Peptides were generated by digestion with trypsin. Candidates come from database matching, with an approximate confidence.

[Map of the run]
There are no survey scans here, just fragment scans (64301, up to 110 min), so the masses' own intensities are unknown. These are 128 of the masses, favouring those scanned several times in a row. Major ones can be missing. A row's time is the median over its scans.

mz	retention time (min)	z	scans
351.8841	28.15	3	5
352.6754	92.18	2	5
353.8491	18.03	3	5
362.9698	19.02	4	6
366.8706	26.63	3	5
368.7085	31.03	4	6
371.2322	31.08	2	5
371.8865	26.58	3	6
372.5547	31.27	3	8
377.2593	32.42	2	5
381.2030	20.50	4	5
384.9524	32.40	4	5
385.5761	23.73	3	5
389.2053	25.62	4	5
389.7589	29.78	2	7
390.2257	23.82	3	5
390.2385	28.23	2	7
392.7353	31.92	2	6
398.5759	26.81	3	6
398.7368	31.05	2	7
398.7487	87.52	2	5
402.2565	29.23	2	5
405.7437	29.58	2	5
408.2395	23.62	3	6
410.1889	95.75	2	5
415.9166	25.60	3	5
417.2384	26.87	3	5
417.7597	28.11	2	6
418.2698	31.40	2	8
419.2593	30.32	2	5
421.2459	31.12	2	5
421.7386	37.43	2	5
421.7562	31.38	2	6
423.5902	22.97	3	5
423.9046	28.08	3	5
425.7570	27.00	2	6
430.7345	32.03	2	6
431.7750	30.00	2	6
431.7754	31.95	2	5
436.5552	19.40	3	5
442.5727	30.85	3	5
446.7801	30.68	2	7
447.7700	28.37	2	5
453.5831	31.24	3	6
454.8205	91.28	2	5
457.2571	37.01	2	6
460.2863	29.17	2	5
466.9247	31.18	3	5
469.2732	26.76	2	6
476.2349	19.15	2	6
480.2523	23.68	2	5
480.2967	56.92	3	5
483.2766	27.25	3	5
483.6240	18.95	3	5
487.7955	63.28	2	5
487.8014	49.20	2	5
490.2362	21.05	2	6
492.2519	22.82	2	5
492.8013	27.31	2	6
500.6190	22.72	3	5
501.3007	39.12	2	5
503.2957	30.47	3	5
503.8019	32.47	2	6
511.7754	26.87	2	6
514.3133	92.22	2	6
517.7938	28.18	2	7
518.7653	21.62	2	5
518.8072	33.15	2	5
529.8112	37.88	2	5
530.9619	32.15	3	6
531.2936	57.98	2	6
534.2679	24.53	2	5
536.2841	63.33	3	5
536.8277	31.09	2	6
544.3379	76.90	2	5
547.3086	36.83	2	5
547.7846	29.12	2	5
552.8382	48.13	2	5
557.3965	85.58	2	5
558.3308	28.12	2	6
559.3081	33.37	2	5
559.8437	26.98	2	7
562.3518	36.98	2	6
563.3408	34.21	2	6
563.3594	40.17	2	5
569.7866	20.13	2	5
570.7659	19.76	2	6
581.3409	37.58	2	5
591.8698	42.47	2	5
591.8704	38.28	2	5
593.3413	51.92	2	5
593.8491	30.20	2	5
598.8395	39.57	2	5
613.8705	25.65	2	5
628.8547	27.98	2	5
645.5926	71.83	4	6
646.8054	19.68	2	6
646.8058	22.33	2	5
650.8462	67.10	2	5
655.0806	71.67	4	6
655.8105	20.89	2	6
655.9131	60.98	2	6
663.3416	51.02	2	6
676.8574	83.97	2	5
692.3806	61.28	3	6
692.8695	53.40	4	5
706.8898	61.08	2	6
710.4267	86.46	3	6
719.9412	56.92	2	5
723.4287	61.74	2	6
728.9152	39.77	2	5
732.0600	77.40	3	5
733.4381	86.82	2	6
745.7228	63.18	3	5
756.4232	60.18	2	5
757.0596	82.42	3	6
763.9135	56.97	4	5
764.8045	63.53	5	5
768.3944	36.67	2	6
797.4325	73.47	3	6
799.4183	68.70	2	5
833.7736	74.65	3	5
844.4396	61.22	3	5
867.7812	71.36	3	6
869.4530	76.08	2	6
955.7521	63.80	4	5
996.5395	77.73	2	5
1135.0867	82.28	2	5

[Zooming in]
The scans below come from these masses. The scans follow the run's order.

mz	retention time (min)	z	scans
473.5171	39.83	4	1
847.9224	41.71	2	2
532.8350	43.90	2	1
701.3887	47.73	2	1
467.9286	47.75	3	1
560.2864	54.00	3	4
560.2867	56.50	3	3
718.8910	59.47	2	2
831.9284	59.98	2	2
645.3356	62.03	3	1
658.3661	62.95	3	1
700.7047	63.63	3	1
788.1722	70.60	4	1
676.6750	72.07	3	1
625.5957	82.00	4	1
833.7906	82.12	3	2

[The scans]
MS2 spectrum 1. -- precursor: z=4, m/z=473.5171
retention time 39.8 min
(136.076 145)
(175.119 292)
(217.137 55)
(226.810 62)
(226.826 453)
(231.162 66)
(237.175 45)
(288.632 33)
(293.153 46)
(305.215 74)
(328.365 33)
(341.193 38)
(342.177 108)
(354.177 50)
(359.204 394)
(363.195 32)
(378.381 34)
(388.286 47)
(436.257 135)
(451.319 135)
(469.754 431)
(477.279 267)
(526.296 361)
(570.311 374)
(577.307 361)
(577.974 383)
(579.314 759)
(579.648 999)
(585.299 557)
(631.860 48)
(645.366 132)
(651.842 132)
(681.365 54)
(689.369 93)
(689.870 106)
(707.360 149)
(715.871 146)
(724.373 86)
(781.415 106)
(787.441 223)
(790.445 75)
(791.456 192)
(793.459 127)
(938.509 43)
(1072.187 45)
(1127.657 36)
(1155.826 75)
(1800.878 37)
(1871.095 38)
Annotation:
175.119  y1
359.204  y3
585.299  y5
293.153  y5(2+)
477.279  y8(2+)
570.311  y10(2+)
651.842  y11(2+)
715.871  y12(2+)
231.162  b1(2+)
938.509  b5
469.754  b5(2+)
526.296  b6(2+)
436.257  b8(3+)
341.193  y3-18
342.177  y3-17
724.373  y6-17
707.360  y12-17(2+)
645.366  b8-17(2+)
136.076  imm(Y)
305.215  tag ion
Sequence: [TMTpro]-RQYGELVRPEPSR
Match confidence: almost certain, 99%

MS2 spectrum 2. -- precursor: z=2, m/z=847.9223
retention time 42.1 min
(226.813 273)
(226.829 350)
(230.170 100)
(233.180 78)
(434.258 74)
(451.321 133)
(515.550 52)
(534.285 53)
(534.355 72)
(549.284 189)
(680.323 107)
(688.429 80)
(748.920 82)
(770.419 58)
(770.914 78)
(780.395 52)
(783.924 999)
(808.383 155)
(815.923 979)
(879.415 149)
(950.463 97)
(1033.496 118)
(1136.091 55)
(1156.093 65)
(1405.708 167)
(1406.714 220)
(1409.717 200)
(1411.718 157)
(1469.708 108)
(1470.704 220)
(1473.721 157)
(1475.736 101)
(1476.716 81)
Annotation:
451.321  y1
434.258  b1
549.284  b2
680.323  b3
808.383  b4
879.415  b5
950.463  b6
534.355  y2-64
1033.496  b7-64
815.923  precursor-64(2+)
Sequence: [TMTpro]-EDMQAAM[Oxidation]M[Oxidation]K[TMTpro]
Match confidence: almost certain, 99%

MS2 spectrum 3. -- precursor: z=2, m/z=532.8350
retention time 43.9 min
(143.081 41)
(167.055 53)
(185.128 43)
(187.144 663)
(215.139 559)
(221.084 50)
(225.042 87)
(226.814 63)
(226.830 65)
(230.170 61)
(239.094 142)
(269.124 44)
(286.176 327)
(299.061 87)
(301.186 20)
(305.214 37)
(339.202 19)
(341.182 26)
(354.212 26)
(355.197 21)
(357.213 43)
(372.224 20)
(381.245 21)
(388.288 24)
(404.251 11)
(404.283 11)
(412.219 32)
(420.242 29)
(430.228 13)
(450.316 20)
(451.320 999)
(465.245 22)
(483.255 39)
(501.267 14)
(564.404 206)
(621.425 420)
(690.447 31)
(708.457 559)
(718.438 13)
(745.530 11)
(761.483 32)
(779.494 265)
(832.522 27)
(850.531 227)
Annotation:
451.320  y1
564.404  y2
621.425  y3
708.457  y4
779.494  y5
850.531  y6
215.139  b2
286.176  b3
357.213  b4
501.267  b6
690.447  y4-18
761.483  y5-18
381.245  y5-18(2+)
832.522  y6-18
339.202  b4-18
483.255  b6-18
187.144  a2
143.081  int. AA
185.128  int. LA
305.214  tag ion
Sequence: TLAASGIK[TMTpro]
Match confidence: almost certain, 99%

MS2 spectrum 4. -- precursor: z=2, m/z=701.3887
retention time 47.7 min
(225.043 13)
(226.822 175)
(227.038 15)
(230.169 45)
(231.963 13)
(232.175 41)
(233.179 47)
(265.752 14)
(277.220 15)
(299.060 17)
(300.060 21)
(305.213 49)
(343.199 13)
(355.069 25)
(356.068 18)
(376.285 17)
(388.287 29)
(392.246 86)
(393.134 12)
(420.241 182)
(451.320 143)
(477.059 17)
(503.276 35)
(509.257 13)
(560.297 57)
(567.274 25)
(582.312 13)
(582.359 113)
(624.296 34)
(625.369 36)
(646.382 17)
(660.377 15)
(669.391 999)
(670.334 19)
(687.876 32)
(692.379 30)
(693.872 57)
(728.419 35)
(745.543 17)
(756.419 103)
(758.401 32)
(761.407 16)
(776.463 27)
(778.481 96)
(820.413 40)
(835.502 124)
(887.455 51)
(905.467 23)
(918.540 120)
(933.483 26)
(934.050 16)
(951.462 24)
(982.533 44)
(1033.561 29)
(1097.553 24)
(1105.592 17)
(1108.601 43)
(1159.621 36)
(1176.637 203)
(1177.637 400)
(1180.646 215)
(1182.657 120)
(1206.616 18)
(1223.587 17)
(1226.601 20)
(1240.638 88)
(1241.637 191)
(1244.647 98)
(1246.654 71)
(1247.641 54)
Annotation:
451.320  y1
582.359  y2
778.481  y4
835.502  y5
982.533  y6
420.241  b1
567.274  b2
624.296  b3
820.413  b5
951.462  b6
918.540  y6-64
503.276  b2-64
560.297  b3-64
756.419  b5-64
887.455  b6-64
392.246  a1
669.391  precursor-64(2+)
692.379  precursor-18(2+)
305.213  tag ion
Sequence: [TMTpro]-DM[Oxidation]GPVMK[TMTpro]
Match confidence: almost certain, 98%

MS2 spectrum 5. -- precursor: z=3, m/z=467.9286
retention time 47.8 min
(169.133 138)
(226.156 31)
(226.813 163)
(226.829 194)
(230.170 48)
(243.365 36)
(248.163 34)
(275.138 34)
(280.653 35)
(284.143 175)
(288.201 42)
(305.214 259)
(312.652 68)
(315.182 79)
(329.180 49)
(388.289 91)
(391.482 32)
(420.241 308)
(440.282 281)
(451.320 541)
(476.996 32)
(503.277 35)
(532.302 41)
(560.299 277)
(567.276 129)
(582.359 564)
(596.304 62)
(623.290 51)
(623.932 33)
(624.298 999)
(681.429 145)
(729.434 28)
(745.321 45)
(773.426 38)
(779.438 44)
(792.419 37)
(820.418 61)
Same neutral mass as scan 4, at another charge and at about the same time. Shared peaks include that scan's b1, b2, b3, b5, y1 and y2.
Annotation:
451.320  y1
582.359  y2
681.429  y3
420.241  b1
567.276  b2
624.298  b3
820.418  b5
503.277  b2-64
560.299  b3-64
596.304  a3
792.419  a5
305.214  tag ion
Sequence: [TMTpro]-DM[Oxidation]GPVMK[TMTpro]
Match confidence: almost certain, 99%

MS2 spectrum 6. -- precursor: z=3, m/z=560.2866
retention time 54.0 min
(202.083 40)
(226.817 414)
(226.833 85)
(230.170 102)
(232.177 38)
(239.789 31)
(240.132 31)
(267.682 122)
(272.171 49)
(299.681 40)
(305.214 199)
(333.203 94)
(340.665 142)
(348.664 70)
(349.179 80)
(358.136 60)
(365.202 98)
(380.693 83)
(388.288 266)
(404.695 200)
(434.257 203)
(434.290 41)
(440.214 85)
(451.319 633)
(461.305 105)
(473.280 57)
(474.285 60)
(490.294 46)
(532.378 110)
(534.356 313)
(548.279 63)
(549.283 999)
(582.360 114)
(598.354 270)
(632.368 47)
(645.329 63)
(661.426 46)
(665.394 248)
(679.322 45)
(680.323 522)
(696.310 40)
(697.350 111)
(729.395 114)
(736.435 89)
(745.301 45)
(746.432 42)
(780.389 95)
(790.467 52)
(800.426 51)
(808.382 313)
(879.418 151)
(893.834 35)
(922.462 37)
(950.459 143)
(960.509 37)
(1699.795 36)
Compared with scan 2, this peptide measures about 15.99 Da lighter. Shared peaks include scan 2's b1, b2, b3, b4, b5, b6 and y1.
Annotation:
451.319  y1
598.354  y2
299.681  y2(2+)
729.395  y3
365.202  y3(2+)
800.426  y4
434.257  b1
549.283  b2
680.323  b3
808.382  b4
879.418  b5
950.459  b6
434.290  y1-17
534.356  y2-64
267.682  y2-64(2+)
665.394  y3-64
333.203  y3-64(2+)
736.435  y4-64
780.389  a4
922.462  a6
305.214  tag ion
Sequence: [TMTpro]-EDMQAAMM[Oxidation]K[TMTpro]
Match confidence: highly likely, 95%

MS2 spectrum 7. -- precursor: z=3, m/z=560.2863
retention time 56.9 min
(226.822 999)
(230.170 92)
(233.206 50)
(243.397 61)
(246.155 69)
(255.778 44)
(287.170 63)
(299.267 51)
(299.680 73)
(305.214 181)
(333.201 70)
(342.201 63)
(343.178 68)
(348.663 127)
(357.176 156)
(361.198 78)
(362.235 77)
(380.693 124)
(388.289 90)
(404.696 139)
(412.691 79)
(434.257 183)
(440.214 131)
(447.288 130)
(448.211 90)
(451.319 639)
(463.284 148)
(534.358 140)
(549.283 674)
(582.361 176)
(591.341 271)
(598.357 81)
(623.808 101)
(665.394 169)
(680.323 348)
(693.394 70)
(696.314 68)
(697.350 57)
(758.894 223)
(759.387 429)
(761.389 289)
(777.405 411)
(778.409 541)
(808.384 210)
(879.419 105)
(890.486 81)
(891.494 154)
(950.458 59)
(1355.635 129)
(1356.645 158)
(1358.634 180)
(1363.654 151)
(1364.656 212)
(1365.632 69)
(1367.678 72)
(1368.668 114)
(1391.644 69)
Same precursor as scan 6, but 3 min later. Recurring here: that scan's b2, b3, b4, b5, b6, y1, y2 and y2(2+).
Annotation:
451.319  y1
598.357  y2
299.680  y2(2+)
434.257  b1
549.283  b2
680.323  b3
808.384  b4
879.419  b5
950.458  b6
534.358  y2-64
665.394  y3-64
305.214  tag ion
Sequence: [TMTpro]-EDMQAAMM[Oxidation]K[TMTpro]
Match confidence: about even, 50%
Runners-up: [TMTpro]-EDMQAAM[Oxidation]MK[TMTpro] (about even, 45%)
Too few site-determining ions to place the modification firmly.

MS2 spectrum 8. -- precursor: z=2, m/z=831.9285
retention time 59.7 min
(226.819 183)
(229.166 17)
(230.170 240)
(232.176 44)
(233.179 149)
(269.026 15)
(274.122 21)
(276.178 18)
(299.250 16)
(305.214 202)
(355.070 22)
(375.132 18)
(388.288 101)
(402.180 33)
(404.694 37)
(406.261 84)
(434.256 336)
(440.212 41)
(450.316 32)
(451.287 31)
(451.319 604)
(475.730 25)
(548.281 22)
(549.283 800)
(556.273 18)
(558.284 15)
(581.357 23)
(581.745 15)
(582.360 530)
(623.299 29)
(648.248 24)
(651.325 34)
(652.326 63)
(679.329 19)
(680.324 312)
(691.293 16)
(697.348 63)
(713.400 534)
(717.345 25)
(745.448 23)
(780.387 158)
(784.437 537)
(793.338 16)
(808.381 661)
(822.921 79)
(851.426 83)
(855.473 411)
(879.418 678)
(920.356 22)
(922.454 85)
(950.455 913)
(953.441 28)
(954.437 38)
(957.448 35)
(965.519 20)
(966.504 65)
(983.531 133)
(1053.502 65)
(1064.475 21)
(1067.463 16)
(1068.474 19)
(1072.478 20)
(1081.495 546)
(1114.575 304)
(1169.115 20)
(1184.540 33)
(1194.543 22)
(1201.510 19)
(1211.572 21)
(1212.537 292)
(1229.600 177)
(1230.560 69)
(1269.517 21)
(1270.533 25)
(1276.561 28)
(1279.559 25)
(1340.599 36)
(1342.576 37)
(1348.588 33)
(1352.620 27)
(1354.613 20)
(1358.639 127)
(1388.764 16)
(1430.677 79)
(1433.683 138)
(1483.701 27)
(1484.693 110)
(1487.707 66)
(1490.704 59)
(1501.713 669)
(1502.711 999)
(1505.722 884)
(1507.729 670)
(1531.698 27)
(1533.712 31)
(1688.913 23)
Against scan 6, this peptide measures about 16.00 Da lighter. Shared peaks include scan 6's b1, b2, b3, b4, b5, b6 and y1. Shifted by that mass: that scan's y2 to 582.360, y3 to 713.400, y4 to 784.437.
Annotation:
451.319  y1
582.360  y2
713.400  y3
784.437  y4
855.473  y5
983.531  y6
1114.575  y7
1229.600  y8
434.256  b1
549.283  b2
680.324  b3
808.381  b4
879.418  b5
950.455  b6
1081.495  b7
1212.537  b8
966.504  y6-17
1064.475  b7-17
406.261  a1
652.326  a3
780.387  a4
851.426  a5
1053.502  a7
1184.540  a8
822.921  precursor-18(2+)
274.122  int. AAM
375.132  int. DMQ
402.180  int. MQAA
305.214  tag ion
Sequence: [TMTpro]-EDMQAAMMK[TMTpro]
Match confidence: almost certain, 99%

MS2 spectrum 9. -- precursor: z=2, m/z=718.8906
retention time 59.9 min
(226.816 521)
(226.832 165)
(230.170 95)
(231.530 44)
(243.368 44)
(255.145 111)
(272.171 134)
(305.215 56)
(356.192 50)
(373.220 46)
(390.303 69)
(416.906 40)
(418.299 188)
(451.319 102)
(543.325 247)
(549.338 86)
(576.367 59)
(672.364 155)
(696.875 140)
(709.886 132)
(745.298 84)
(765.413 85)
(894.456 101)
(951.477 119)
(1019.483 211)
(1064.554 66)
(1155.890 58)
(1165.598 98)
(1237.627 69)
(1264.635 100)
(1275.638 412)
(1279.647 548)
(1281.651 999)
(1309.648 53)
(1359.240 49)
Annotation:
272.171  y2
373.220  y3
543.325  y5
672.364  y6
1019.483  y9
418.299  b1
549.338  b2
765.413  b4
894.456  b5
951.477  b6
1064.554  b7
1165.598  b8
255.145  y2-17
356.192  y3-17
390.303  a1
709.886  precursor-18(2+)
305.215  tag ion
Sequence: [TMTpro]-IMSEEGLTPR
Match confidence: almost certain, 99%

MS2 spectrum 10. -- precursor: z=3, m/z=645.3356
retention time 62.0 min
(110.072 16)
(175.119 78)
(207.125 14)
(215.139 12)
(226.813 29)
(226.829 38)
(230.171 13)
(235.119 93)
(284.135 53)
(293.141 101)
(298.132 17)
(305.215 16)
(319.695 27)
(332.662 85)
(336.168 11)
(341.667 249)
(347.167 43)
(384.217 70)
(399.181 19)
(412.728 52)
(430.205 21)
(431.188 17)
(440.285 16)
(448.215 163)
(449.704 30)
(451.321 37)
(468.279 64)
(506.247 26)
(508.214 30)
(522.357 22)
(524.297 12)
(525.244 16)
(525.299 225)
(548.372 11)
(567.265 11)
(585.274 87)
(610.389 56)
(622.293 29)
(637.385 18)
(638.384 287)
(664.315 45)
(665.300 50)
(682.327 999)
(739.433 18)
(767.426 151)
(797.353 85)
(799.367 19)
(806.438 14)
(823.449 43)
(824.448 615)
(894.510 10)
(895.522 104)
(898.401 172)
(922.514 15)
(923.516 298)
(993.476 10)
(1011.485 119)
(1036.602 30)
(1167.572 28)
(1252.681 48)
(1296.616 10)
Annotation:
175.119  y1
347.167  y3
448.215  y4
585.274  y5
293.141  y5(2+)
682.327  y6
341.667  y6(2+)
797.353  y7
399.181  y7(2+)
898.401  y8
449.704  y8(2+)
1011.485  y9
506.247  y9(2+)
1167.572  y11
1296.616  y12
468.279  b1
525.299  b2
638.384  b3
767.426  b4
824.448  b5
923.516  b6
1036.602  b7
1252.681  b9
430.205  y4-18
431.188  y4-17
567.265  y5-18
284.135  y5-18(2+)
664.315  y6-18
665.300  y6-17
332.662  y6-18(2+)
993.476  y9-18
806.438  b5-18
440.285  a1
610.389  a3
739.433  a4
895.522  a6
207.125  int. PH-28
215.139  int. IT
235.119  int. PH
336.168  int. PHT
508.214  int. PHTGD
110.072  imm(H)
305.215  tag ion
Sequence: [TMTpro]-YGLEGVITDPHTGDR
Match confidence: almost certain, 99%

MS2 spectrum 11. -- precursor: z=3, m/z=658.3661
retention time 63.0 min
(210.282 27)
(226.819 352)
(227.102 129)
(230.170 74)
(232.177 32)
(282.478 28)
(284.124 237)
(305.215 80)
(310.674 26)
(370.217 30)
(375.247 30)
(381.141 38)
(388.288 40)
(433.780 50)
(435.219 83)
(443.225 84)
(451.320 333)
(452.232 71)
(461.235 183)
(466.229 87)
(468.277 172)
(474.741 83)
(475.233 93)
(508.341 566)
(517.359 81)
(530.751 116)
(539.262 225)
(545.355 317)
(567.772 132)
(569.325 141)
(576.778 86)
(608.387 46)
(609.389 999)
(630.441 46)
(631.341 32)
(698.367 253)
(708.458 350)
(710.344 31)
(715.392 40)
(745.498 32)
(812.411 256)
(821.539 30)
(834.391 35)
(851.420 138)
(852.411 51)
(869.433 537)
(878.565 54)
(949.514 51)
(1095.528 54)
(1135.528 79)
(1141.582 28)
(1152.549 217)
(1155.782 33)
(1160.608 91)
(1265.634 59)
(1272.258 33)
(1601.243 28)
Annotation:
451.320  y1
508.341  y2
609.389  y3
708.458  y4
821.539  y5
878.565  y6
468.277  b1
569.325  b2
698.367  b3
812.411  b4
869.433  b5
1095.528  b7
1152.549  b8
1265.634  b9
851.420  b5-18
852.411  b5-17
1135.528  b8-17
227.102  int. PE
284.124  int. GPE
305.215  tag ion
Sequence: [TMTpro]-YTENGPEGLVTGK[TMTpro]
Match confidence: almost certain, 99%

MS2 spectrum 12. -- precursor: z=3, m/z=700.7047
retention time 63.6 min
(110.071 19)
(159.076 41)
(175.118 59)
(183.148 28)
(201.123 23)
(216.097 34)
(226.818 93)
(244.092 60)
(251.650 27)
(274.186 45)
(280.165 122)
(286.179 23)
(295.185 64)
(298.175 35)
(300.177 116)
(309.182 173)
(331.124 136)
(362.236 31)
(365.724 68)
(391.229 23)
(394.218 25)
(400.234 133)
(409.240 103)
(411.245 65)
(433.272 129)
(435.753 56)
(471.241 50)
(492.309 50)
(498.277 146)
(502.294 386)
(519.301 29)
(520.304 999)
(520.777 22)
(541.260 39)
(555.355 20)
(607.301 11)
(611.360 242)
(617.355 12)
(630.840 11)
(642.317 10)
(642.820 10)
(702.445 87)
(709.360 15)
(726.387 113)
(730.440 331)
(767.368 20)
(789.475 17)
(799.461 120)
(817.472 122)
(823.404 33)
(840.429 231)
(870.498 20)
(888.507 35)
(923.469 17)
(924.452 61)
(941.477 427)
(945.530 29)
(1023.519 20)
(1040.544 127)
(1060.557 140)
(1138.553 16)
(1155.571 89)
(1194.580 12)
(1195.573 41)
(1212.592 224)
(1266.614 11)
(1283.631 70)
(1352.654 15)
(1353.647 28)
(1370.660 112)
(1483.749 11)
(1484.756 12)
Annotation:
175.118  y1
274.186  y2
411.245  y3
498.277  y4
611.360  y5
726.387  y6
840.429  y7
941.477  y8
471.241  y8(2+)
1040.544  y9
520.777  y9(2+)
1155.571  y10
1212.592  y11
1283.631  y12
642.317  y12(2+)
1370.660  y13
1483.749  y14
362.236  b1
433.272  b2
520.304  b3
617.355  b4
730.440  b5
817.472  b6
888.507  b7
945.530  b8
1060.557  b9
394.218  y3-17
709.360  y6-17
823.404  y7-17
923.469  y8-18
924.452  y8-17
1023.519  y9-17
1138.553  y10-17
1194.580  y11-18
1195.573  y11-17
1266.614  y12-17
1352.654  y13-18
502.294  b3-18
799.461  b6-18
870.498  b7-18
492.309  a3
702.445  a5
789.475  a6
159.076  int. AS
201.123  int. LS
216.097  int. TN
244.092  int. AGD
280.165  int. SPL-18
298.175  int. SPL
331.124  int. TND
541.260  int. PLSAGD
110.071  imm(H)
642.820  y12(2+) 13C
1484.756  y14 13C
Sequence: [TMTpro]-GASPLSAGDVTNDLSHVR
Match confidence: almost certain, 99%

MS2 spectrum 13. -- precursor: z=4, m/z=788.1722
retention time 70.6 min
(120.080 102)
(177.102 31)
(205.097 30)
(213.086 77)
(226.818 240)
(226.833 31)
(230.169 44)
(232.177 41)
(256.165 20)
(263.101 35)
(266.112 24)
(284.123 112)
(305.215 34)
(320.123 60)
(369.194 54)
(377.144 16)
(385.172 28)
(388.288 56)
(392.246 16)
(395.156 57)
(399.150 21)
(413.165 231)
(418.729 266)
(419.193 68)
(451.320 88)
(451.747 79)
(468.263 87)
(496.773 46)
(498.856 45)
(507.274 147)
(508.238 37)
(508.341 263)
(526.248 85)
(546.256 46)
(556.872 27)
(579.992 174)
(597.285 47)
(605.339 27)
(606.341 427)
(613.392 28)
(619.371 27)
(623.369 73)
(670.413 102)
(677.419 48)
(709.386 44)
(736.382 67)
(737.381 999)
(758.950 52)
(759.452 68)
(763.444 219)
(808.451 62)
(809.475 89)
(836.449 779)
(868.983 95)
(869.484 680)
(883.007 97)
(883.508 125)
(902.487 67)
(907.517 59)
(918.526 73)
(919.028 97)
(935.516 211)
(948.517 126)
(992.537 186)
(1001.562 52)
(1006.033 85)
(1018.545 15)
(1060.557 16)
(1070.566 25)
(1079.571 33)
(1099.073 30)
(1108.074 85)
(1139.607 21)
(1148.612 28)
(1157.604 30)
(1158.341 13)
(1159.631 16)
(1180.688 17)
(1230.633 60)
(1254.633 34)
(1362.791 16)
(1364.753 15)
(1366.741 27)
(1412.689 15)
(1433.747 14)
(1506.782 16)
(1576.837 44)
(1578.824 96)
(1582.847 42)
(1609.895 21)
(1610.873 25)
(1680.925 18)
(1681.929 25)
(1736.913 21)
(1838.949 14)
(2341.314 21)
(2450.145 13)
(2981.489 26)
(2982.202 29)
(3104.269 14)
Annotation:
451.320  y1
508.341  y2
623.369  y3
907.517  y6
670.413  y7(2+)
763.444  y9(2+)
869.484  y11(2+)
579.992  y11(3+)
948.517  y13(2+)
1006.033  y14(2+)
1079.571  y15(2+)
1108.074  y16(2+)
392.246  b1
507.274  b2
606.341  b3
737.381  b4
836.449  b5
935.516  b6
992.537  b7
1139.607  b8
1254.633  b9
1157.604  b17(2+)
1070.566  y15-18(2+)
1099.073  y16-18(2+)
709.386  a4
808.451  a5
177.102  int. GF-28
205.097  int. GF
213.086  int. PD
256.165  int. VVG
263.101  int. FD
320.123  int. GFD
377.144  int. GFDG
399.150  int. PDGE
419.193  int. VGFD
619.371  int. GEK[TMTpro]
902.487  int. PDGEK[TMTpro]A
120.080  imm(F)
305.215  tag ion
Sequence: [TMTpro]-SDVMVVGFDGTPDGEK[TMTpro]AVNDGK[TMTpro]
Match confidence: almost certain, 99%

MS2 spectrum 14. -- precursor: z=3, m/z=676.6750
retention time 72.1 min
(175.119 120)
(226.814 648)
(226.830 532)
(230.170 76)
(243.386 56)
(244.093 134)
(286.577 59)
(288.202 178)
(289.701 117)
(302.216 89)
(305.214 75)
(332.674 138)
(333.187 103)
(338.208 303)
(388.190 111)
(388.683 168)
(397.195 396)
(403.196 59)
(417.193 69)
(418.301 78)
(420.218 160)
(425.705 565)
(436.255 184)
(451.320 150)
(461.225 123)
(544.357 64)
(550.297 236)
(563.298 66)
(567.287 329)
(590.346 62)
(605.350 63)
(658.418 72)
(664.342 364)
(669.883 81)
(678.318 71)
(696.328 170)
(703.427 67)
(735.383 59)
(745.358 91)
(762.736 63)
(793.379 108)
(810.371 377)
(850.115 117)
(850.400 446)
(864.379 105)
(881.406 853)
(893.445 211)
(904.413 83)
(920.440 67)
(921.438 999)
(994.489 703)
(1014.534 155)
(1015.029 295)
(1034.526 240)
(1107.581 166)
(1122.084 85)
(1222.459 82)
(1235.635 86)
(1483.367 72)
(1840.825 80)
Annotation:
175.119  y1
333.187  y3
420.218  y4
567.287  y5
696.328  y6
810.371  y7
881.406  y8
994.489  y9
1107.581  y10
1235.635  y12
436.255  b1
550.297  b2
664.342  b3
793.379  b4
850.400  b5
921.438  b6
1034.526  b7
403.196  y4-17
678.318  y6-18
864.379  y8-17
904.413  b6-17
893.445  a6
244.093  int. NE
305.214  tag ion
Sequence: [TMTpro]-MNNEGAILANEFSASR
Match confidence: almost certain, 99%

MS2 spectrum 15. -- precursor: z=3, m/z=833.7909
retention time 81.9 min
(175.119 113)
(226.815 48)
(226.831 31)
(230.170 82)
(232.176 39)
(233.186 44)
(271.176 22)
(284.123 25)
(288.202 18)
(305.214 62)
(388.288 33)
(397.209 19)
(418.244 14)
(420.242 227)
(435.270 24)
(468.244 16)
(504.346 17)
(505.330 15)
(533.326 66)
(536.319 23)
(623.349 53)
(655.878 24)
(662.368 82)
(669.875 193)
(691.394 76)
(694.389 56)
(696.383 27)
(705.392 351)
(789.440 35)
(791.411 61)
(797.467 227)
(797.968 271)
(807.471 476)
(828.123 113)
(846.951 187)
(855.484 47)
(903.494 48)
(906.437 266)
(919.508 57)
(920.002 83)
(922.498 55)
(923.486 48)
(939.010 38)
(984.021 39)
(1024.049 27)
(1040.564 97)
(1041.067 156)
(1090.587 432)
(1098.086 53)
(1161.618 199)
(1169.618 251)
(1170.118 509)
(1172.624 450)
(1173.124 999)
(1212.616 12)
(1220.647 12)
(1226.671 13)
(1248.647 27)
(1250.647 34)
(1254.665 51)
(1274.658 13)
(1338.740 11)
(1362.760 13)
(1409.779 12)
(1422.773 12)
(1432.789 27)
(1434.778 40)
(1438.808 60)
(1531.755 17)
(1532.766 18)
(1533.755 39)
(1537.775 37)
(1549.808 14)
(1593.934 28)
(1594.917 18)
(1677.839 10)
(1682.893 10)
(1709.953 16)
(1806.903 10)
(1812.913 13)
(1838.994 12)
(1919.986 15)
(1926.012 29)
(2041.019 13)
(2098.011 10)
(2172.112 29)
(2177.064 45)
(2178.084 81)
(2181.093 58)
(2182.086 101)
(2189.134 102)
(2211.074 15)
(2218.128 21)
Annotation:
175.119  y1
288.202  y2
435.270  y3
536.319  y4
623.349  y5
694.389  y6
807.471  y7
922.498  y8
1090.587  y10
1161.618  y11
1593.934  y12
797.467  y12(2+)
919.508  y14(2+)
984.021  y15(2+)
1040.564  y16(2+)
420.242  b1
533.326  b2
662.368  b3
791.411  b4
906.437  b5
1338.740  b6
669.875  b6(2+)
1409.779  b7
705.392  b7(2+)
789.440  b9(2+)
846.951  b10(2+)
903.494  b11(2+)
939.010  b12(2+)
271.176  y2-17
418.244  y3-17
696.383  b7-18(2+)
1024.049  b14-18(2+)
505.330  a2
828.123  precursor-17(3+)
284.123  int. PAD
397.209  int. PADL
468.244  int. PADLA
504.346  int. K[TMTpro]A
305.214  tag ion
797.968  y12(2+) 13C
920.002  y14(2+) 13C
1041.067  y16(2+) 13C
Sequence: [TMTpro]-DIEEDK[TMTpro]APADLASTFLR
Match confidence: almost certain, 99%

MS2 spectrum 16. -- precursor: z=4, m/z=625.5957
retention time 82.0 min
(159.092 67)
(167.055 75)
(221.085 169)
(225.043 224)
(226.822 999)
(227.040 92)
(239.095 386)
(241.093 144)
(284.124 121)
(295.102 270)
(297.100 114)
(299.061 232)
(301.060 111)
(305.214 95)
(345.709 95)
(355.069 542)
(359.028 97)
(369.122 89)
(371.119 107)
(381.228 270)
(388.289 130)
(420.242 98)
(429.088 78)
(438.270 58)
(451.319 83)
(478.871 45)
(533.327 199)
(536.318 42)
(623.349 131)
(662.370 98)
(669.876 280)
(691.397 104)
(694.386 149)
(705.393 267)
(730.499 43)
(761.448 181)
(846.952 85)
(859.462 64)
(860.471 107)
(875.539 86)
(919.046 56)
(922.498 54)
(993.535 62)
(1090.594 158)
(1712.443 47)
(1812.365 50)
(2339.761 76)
The same neutral mass as scan 15, at another charge and at about the same time. Shared peaks include that scan's b6(2+), b7(2+), b10(2+), y4, y5, y6, y8 and y10.
Annotation:
536.318  y4
623.349  y5
694.386  y6
922.498  y8
993.535  y9
1090.594  y10
420.242  b1
533.327  b2
662.370  b3
669.876  b6(2+)
705.393  b7(2+)
846.952  b10(2+)
284.124  int. PAD
305.214  tag ion
Sequence: [TMTpro]-DIEEDK[TMTpro]APADLASTFLR
Match confidence: almost certain, 99%

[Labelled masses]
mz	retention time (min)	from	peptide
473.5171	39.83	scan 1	[TMTpro]-RQYGELVRPEPSR
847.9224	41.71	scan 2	[TMTpro]-EDMQAAM[Oxidation]M[Oxidation]K[TMTpro]
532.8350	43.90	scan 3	TLAASGIK[TMTpro]
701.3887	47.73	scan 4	[TMTpro]-DM[Oxidation]GPVMK[TMTpro]
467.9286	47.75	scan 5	[TMTpro]-DM[Oxidation]GPVMK[TMTpro]
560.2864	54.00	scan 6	[TMTpro]-EDMQAAMM[Oxidation]K[TMTpro]
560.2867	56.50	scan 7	[TMTpro]-EDMQAAMM[Oxidation]K[TMTpro] (site uncertain)
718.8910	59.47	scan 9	[TMTpro]-IMSEEGLTPR
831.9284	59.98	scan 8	[TMTpro]-EDMQAAMMK[TMTpro]
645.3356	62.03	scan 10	[TMTpro]-YGLEGVITDPHTGDR
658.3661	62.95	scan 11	[TMTpro]-YTENGPEGLVTGK[TMTpro]
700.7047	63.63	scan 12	[TMTpro]-GASPLSAGDVTNDLSHVR
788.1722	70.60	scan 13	[TMTpro]-SDVMVVGFDGTPDGEK[TMTpro]AVNDGK[TMTpro]
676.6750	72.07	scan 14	[TMTpro]-MNNEGAILANEFSASR
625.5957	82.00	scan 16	[TMTpro]-DIEEDK[TMTpro]APADLASTFLR
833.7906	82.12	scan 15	[TMTpro]-DIEEDK[TMTpro]APADLASTFLR